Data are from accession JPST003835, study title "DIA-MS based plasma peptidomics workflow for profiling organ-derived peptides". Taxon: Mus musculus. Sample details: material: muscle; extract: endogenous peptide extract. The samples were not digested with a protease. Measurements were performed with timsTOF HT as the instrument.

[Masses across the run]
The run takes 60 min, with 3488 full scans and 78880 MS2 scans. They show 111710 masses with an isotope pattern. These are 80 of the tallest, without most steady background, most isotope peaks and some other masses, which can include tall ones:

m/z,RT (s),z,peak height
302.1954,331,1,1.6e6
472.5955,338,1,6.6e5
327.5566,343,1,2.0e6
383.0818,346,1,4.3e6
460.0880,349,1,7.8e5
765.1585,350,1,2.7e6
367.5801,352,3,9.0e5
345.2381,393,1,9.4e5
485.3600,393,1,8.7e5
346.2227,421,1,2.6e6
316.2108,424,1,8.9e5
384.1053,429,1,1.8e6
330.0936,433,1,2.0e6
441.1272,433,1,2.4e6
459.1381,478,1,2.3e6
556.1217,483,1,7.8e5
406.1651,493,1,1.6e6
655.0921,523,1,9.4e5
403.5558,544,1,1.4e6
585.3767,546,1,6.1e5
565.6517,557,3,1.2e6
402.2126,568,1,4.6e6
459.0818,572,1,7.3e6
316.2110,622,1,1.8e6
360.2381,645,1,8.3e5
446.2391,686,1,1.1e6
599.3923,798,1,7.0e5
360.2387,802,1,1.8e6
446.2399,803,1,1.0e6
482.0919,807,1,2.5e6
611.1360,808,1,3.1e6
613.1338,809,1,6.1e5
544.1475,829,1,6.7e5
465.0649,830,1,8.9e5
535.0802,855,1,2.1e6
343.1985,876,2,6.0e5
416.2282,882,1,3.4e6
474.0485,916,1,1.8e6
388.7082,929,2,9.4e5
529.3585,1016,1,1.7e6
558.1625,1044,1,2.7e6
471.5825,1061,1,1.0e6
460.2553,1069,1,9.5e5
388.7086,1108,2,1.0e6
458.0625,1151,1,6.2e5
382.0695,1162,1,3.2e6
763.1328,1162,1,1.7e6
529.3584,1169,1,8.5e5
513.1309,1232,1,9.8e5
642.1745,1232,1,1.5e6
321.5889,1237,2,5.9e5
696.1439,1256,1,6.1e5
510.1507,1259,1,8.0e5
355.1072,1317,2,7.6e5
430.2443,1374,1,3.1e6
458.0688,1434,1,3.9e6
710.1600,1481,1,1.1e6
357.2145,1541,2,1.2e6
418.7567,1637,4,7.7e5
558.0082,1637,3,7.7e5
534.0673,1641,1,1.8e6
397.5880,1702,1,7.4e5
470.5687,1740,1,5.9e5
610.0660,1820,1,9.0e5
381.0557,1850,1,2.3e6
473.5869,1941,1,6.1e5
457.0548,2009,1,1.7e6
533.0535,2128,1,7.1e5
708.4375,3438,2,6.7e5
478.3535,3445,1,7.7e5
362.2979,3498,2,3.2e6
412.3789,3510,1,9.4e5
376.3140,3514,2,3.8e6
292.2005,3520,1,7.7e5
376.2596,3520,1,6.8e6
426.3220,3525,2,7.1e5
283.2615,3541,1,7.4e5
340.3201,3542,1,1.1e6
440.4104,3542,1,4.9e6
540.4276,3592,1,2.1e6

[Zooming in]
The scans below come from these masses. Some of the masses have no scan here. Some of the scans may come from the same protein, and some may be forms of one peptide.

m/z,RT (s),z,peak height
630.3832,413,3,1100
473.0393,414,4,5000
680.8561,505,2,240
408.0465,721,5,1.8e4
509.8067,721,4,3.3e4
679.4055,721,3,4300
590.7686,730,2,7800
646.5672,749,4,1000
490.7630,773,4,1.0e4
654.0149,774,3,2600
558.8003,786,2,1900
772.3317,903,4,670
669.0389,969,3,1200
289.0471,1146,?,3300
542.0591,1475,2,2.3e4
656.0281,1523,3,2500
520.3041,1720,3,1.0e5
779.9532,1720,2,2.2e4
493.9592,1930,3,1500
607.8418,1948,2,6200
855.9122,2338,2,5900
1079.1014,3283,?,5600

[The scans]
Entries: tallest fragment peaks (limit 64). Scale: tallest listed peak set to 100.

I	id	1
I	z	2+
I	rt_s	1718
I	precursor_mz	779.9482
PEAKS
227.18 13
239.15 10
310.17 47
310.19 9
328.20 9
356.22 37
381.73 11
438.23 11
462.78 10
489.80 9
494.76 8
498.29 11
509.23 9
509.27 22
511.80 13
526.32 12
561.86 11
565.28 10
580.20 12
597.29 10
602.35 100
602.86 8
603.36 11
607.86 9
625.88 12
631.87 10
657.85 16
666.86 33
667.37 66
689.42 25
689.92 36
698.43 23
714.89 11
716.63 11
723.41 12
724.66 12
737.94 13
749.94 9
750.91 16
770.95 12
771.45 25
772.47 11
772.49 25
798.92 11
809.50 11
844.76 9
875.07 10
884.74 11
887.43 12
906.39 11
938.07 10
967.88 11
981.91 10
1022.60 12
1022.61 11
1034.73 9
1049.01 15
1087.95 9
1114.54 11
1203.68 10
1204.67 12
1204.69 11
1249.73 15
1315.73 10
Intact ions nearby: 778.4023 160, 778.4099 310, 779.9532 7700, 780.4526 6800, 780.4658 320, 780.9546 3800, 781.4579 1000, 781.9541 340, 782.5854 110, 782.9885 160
What it could be: {"IIEPSLRQLAQKY": "confident"}
Fragment annotation:
b2: 227.18
y2: 310.17
int. AQK: 328.20
b3: 356.22
y3: 438.23
y4: 509.27
y10++: 602.35
y11-H2O++: 657.85
y11++: 666.86
b12++: 689.42
y12-NH3++: 714.89
y12++: 723.41
parent-H2O++: 770.95
parent-NH3++: 771.45
b7: 809.50
y10: 1203.68
y10 iso1: 1204.67
b11: 1249.73

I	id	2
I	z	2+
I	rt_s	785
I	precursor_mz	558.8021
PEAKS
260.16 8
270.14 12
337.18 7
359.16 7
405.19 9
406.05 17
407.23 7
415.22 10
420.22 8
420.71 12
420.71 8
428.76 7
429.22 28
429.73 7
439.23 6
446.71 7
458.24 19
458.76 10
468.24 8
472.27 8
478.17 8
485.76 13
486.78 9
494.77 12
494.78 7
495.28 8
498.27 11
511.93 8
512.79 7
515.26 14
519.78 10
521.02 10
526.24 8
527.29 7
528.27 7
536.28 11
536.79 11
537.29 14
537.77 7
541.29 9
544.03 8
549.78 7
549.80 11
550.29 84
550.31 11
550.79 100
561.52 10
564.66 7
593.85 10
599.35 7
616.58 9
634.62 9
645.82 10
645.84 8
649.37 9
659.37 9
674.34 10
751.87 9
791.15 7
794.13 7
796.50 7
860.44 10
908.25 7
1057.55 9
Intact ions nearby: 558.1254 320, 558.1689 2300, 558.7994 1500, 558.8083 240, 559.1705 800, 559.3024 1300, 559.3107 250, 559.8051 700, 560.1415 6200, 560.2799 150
What it could be: {"RTAEGWRLQ": "doubtful"}
Fragment annotation:
y2: 260.16
int. TAEG: 359.16
b7-H2O++: 420.22
b7-NH3++: 420.71
b7++: 429.22
b4: 458.24
b8++: 485.76
b5: 515.26
parent-H2O++: 549.80
parent-NH3++: 550.29
parent-NH3++ iso1: 550.79
y5: 659.37

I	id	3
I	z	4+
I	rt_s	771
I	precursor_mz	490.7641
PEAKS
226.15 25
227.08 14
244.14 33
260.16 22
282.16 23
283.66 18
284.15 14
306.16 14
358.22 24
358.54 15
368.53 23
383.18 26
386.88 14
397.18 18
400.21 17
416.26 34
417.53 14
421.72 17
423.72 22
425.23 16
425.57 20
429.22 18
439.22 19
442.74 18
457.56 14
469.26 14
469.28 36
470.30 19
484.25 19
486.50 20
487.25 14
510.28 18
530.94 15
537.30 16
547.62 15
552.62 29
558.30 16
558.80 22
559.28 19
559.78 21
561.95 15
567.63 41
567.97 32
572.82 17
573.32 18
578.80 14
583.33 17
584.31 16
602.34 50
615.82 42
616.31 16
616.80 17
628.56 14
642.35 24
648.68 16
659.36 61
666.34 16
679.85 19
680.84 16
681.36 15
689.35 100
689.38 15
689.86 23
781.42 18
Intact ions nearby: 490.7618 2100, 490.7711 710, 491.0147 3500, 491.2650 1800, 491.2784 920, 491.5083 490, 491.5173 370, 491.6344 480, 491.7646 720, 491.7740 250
What it could be: {"SRPKNFNRTAEGWRLQ": "confident"}
Fragment annotation:
b2: 244.14
y2: 260.16
b7+++: 282.16
b5-NH3++: 283.66
int. GWR: 400.21
y3: 416.26
y7-NH3++: 421.72
b4: 469.28
parent-NH3++++: 486.50
y9++: 558.80
b14+++: 567.63
b5: 583.33
y4: 602.34
y10++: 615.82
y5-NH3: 642.35
y5: 659.36
b12++: 679.85
y11-NH3++: 680.84
y11++: 689.35

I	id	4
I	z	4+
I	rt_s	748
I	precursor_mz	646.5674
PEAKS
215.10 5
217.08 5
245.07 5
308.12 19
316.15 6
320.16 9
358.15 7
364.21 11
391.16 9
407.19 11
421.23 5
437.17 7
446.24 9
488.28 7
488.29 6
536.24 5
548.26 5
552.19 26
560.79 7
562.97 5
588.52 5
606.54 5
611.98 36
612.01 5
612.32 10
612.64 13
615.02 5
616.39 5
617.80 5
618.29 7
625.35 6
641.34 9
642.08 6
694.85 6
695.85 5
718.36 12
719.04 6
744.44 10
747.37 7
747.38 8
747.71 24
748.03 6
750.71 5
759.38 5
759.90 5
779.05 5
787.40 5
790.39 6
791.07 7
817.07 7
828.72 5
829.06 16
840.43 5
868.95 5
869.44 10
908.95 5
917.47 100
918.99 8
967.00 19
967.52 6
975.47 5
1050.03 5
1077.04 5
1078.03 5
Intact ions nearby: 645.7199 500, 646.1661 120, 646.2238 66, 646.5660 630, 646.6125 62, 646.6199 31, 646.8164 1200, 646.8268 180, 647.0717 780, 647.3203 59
What it could be: {"VDESGYVPGYKHAGTYDQKVQGGK": "confident"}
Fragment annotation:
b2: 215.10
int. SGY: 308.12
a3: 316.15
int. GYV: 320.16
y7-NH3++: 364.21
int. SGYV: 407.19
y8-H2O++: 421.23
int. ESGY: 437.17
int. PGYK: 446.24
y5: 488.28
y21++++: 560.79
y17+++: 611.98
y6: 616.39
y12-NH3++: 617.80
y12-NH3++ iso1: 618.29
y13++: 694.85
y20+++: 718.36
y7: 744.44
y21+++: 747.37
y22+++: 790.39
y23+++: 828.72
y15++: 840.43
y16++: 868.95
y17-NH3++: 908.95
y17++: 917.47
y18++: 967.00
y20++: 1077.04

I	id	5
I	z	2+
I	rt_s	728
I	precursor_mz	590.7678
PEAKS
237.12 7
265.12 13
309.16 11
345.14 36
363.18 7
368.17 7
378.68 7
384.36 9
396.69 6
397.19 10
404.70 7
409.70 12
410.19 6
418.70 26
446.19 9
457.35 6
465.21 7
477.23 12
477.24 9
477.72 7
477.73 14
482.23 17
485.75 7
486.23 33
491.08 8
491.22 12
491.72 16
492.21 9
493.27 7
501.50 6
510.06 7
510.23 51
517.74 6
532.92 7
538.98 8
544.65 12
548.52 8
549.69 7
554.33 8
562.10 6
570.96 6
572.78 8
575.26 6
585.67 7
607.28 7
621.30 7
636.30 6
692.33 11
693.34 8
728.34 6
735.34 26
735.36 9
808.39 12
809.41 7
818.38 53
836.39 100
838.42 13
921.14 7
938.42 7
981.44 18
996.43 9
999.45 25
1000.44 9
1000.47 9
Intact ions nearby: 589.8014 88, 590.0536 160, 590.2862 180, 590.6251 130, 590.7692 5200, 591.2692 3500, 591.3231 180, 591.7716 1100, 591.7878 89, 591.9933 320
What it could be: {"GSVEHPQTYY": "fairly confident"}
Fragment annotation:
int. TY: 265.12
y2: 345.14
int. HPQ: 363.18
b7++: 368.17
b8-H2O++: 409.70
b8-NH3++: 410.19
b8++: 418.70
y3: 446.19
a5: 482.23
b9-H2O++: 491.22
b9-NH3++: 491.72
b5-H2O: 492.21
b5: 510.23
b6: 607.28
b7: 735.34
b8-H2O: 818.38
b8: 836.39
b9-H2O: 981.44
b9: 999.45

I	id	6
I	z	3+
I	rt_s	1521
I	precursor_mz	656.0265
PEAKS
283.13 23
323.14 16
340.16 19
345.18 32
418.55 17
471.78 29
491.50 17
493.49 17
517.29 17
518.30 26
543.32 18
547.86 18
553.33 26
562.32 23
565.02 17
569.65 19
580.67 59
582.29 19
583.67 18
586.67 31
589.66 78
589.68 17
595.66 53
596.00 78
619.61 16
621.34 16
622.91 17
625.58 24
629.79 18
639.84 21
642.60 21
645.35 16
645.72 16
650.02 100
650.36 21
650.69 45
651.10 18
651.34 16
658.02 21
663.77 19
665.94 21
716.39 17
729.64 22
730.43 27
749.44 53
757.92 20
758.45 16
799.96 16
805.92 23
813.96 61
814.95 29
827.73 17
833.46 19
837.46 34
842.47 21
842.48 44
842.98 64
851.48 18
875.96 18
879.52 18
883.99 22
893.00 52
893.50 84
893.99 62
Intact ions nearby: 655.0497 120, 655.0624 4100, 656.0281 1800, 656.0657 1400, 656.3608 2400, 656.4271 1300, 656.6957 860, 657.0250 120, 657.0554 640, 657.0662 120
What it could be: {"KNIGLGFKTPKEAIEGTY": "fairly confident"}
Fragment annotation:
y2: 283.13
y3: 340.16
b9-NH3++: 471.78
y5: 582.29
parent-H2O+++: 650.02
parent-NH3+++: 650.36
b7: 730.43
b14++: 749.44
y15++: 805.92
b15++: 813.96
b16-H2O++: 833.46
b16++: 842.47
b17-H2O++: 883.99
b17++: 893.00
b17++ iso1: 893.50

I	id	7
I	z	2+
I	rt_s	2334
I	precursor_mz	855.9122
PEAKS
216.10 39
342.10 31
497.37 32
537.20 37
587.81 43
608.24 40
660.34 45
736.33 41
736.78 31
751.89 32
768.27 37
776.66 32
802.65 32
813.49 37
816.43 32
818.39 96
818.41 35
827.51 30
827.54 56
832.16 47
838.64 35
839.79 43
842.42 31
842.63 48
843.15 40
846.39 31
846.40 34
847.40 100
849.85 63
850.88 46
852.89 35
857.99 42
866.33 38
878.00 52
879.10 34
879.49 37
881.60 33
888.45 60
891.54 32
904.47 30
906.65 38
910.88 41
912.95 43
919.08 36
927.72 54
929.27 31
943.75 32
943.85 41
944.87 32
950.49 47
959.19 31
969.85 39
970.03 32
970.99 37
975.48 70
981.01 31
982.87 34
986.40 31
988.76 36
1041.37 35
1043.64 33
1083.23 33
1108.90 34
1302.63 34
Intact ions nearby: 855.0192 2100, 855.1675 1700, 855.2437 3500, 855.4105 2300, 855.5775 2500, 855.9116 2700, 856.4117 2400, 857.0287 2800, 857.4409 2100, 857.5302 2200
What it could be: {"(ac)-SRFVQDLSKAMSQDG": "tentative"}
Fragment annotation:
y5: 537.20
b10++: 587.81
y6: 608.24
b5: 660.34
y7: 736.33
b14++: 818.39
parent-NH3++: 847.40
b7: 888.45
b8: 975.48

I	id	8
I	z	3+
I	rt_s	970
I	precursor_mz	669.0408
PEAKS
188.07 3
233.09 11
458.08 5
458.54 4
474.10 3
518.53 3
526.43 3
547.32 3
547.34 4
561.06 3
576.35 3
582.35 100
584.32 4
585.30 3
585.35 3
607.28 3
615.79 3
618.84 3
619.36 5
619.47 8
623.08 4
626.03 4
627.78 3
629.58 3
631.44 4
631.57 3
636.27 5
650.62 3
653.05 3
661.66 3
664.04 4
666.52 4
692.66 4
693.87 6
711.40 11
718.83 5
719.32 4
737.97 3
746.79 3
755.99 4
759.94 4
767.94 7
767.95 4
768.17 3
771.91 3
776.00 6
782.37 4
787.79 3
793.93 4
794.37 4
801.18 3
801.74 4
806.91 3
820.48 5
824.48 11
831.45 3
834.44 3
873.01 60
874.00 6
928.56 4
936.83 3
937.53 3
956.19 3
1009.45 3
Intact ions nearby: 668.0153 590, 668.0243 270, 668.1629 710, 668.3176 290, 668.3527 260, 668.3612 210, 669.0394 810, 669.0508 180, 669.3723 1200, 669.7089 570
What it could be: {"MEPILGRAQYSQLRKKS": "fairly confident"}
Fragment annotation:
a2: 233.09
y15+++: 582.35
b5: 584.32
y12++: 711.40
y13++: 767.94
y14++: 824.48
y15++: 873.01
y16++: 937.53

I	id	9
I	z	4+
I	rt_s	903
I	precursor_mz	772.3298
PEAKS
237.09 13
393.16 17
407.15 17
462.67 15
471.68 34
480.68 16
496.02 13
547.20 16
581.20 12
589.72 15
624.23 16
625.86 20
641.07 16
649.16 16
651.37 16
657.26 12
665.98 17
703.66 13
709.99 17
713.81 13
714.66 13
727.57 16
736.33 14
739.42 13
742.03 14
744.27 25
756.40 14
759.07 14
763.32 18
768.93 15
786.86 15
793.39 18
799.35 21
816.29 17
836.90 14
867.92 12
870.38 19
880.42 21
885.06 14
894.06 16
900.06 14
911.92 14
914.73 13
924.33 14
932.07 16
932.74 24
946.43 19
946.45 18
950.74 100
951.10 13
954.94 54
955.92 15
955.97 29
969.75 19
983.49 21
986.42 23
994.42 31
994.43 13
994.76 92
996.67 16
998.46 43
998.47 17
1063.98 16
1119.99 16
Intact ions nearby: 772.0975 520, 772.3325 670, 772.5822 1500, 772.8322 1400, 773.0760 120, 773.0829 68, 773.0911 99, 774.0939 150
What it could be: not identified

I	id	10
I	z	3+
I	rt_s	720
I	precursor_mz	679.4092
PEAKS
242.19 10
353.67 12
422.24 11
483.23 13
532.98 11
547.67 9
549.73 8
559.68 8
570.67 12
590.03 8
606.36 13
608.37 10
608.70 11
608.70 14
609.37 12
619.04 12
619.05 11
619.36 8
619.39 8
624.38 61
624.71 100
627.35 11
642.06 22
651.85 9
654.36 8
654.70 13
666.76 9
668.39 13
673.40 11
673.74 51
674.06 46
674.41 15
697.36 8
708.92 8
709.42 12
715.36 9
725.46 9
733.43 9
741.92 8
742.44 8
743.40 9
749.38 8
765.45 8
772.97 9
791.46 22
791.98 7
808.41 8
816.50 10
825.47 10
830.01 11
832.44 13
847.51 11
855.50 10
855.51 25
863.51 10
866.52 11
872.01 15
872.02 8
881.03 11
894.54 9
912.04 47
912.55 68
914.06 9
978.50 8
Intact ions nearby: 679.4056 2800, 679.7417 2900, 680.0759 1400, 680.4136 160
What it could be: {"NVLKVTKAAGTKKQFQKF": "confident"}
Fragment annotation:
y3: 422.24
y15+++: 570.67
y16+++: 608.37
y16+++ iso1: 608.70
y11++: 627.35
parent-H2O+++: 673.40
y5: 697.36
y13++: 741.92
y14++: 791.46
b16++: 872.01
y16++: 912.04
y16++ iso1: 912.55

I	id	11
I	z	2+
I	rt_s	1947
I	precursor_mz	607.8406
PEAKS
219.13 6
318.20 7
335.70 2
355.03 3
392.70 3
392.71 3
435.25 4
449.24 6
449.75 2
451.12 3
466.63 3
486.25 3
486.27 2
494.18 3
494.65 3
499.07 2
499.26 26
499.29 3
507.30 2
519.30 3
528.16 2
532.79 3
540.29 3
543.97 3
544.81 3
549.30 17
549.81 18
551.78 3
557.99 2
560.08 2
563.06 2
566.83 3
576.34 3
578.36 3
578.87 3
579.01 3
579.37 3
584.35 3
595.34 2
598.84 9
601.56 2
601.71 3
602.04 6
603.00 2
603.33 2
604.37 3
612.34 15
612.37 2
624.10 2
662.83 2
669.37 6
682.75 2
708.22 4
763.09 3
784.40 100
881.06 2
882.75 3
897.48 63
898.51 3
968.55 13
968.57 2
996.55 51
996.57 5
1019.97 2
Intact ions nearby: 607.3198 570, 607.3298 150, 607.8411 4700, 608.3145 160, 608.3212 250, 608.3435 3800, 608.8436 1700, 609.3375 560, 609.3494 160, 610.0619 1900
What it could be: {"RDVQIGDIVTV": "confident"}
Fragment annotation:
y2: 219.13
y3: 318.20
b7++: 392.70
b8++: 449.24
b4: 499.26
b10++: 549.30
a5: 584.35
parent-H2O++: 598.84
y6: 603.33
b5: 612.34
b6: 669.37
b7: 784.40
b8: 897.48
a9: 968.55
b9: 996.55

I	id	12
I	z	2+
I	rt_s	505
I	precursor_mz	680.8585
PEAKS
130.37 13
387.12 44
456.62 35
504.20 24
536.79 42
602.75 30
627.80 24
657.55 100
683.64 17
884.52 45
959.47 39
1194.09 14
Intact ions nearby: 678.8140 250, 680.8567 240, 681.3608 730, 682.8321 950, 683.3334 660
What it could be: unidentified

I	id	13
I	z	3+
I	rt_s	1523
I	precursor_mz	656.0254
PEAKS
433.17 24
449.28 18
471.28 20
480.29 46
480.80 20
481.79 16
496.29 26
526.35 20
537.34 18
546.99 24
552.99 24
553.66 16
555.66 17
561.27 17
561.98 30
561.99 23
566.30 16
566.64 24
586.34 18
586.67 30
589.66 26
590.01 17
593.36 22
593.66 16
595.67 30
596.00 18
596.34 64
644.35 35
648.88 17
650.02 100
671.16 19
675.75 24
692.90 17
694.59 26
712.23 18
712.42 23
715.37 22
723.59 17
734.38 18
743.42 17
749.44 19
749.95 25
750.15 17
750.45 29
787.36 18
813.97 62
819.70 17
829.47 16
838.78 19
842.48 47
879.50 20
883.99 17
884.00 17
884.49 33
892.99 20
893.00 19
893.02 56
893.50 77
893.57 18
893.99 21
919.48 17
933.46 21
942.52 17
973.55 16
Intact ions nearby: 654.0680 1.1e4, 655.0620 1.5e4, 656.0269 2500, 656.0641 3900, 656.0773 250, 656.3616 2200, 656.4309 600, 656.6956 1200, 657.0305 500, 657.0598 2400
Same precursor as scan 6 and at about the same time. Recurring here: that scan's b14++, b15++, b16++ and b17++.
What it could be: {"KNIGLGFKTPKEAIEGTY": "fairly confident"}
Fragment annotation:
b9-H2O++: 471.28
b9++: 480.29
b12-NH3++: 648.88
parent-H2O+++: 650.02
b13++: 692.90
b7-H2O: 712.42
b14++: 749.44
b15++: 813.97
b16++: 842.48
b17-H2O++: 883.99
b17-NH3++: 884.49
b17++: 893.00
y17++: 919.48

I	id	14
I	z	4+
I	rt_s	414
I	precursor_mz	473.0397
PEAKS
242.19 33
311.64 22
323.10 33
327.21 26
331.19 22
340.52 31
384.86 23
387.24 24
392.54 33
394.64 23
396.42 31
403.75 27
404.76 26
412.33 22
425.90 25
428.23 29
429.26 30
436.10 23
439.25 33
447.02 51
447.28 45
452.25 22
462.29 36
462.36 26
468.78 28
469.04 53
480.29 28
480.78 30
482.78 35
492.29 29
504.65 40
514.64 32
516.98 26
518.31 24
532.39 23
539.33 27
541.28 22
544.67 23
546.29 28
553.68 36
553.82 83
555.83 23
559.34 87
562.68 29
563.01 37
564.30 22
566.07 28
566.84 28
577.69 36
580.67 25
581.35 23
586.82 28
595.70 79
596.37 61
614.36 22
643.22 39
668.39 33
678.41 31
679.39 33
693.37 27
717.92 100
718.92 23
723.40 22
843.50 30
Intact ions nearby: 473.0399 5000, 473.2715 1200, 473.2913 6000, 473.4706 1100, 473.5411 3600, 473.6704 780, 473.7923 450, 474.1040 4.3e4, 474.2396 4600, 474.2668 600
Compared with scan 10, the neutral mass is about 147.08 Da lighter. Moved by the same mass, divided by the ion's charge: that scan's y11++ to 553.82 (y10++ here), y13++ to 668.39 (y12++ here), y14++ to 717.92 (y13++ here), y16+++ to 559.34 (y15+++ here).
What it could be: {"NVLKVTKAAGTKKQFQK": "confident"}
Fragment annotation:
y5-NH3++: 331.19
y6++: 403.75
b13+++: 447.28
parent-NH3++++: 468.78
parent-NH3++++ iso1: 469.04
y8++: 482.78
y9++: 518.31
y10++: 553.82
y15+++: 559.34
y12++: 668.39
y5: 678.41
y13++: 717.92

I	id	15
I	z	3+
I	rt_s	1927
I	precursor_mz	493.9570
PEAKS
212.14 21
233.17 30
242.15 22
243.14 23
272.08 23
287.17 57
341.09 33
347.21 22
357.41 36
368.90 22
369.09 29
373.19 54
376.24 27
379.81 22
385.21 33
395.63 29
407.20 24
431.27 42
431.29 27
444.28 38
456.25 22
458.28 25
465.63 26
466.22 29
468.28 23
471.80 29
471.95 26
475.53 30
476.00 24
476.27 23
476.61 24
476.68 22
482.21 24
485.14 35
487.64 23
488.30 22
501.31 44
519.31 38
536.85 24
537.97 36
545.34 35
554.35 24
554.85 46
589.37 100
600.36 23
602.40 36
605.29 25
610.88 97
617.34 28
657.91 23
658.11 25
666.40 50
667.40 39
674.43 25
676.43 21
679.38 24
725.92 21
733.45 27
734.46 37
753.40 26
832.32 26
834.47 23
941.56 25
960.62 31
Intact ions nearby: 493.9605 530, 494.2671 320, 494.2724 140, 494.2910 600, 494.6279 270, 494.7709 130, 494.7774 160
What it could be: {"MQIFVKTLTGKTI": "confident"}
Fragment annotation:
int. TGK: 287.17
b3: 373.19
y8++: 431.27
y9-H2O++: 471.80
y5-H2O: 501.31
y5: 519.31
y10-H2O++: 545.34
y10++: 554.35
y11++: 610.88
y12-NH3++: 666.40
y7: 733.45
y9: 960.62

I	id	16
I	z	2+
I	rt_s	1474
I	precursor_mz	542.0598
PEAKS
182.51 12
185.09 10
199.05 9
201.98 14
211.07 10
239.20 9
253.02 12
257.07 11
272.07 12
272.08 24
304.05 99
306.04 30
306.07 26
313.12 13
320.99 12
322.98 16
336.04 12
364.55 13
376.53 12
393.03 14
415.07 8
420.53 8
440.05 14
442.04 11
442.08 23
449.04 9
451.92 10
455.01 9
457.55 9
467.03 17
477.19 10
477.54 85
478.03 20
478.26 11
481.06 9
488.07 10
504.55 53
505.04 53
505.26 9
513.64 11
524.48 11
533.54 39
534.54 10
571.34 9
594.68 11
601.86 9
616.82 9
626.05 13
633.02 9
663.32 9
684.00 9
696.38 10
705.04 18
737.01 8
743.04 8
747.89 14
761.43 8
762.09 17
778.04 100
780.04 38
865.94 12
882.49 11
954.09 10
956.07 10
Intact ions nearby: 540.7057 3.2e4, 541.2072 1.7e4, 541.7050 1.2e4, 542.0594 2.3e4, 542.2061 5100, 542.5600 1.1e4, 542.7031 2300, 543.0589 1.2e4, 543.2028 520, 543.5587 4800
What it could be: unassigned

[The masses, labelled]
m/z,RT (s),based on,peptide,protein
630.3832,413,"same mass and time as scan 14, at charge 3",NVLKVTKAAGTKKQFQK,Rps11
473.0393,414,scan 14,NVLKVTKAAGTKKQFQK,Rps11
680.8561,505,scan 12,unknown,-
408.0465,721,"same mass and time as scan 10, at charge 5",NVLKVTKAAGTKKQFQKF,Rps11
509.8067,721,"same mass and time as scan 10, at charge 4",NVLKVTKAAGTKKQFQKF,Rps11
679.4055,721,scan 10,NVLKVTKAAGTKKQFQKF,Rps11
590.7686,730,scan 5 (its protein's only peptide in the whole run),GSVEHPQTYY,Tf (rests on one peptide)
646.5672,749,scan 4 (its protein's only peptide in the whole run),VDESGYVPGYKHAGTYDQKVQGGK,Tppp (rests on one peptide)
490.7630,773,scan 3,SRPKNFNRTAEGWRLQ,Prr33
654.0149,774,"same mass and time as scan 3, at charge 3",SRPKNFNRTAEGWRLQ,Prr33
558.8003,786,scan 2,RTAEGWRLQ (only a guess),"Prr33, if the peptide is right"
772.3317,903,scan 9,unknown,-
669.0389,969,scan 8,MEPILGRAQYSQLRKKS,Plin1
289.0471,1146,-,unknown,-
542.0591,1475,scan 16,unknown,-
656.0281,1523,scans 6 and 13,KNIGLGFKTPKEAIEGTY,Rps11
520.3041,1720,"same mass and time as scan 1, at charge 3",IIEPSLRQLAQKY,Uba52
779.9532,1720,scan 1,IIEPSLRQLAQKY,Uba52
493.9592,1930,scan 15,MQIFVKTLTGKTI,Uba52 (or a close relative)
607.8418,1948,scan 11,RDVQIGDIVTV,Rps11
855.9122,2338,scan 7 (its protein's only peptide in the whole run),(ac)-SRFVQDLSKAMSQDG (only a guess),"Ugp2, if the peptide is right (rests on one peptide)"
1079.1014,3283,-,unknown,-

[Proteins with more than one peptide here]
- Scans 1 and 15: 2 peptides of Ubiquitin-ribosomal protein eL40 fusion protein (Uba52, P62984). These scans cover residues 1-13 and 77-89 of its 128 residues. 1 of the peptides could also come from a close relative.
- Scans 6, 10, 11, 13 and 14: 4 peptides of Small ribosomal subunit protein uS17 (Rps11, P62281). These scans cover residues 38-55, 118-128 and 141-158 of its 158 residues.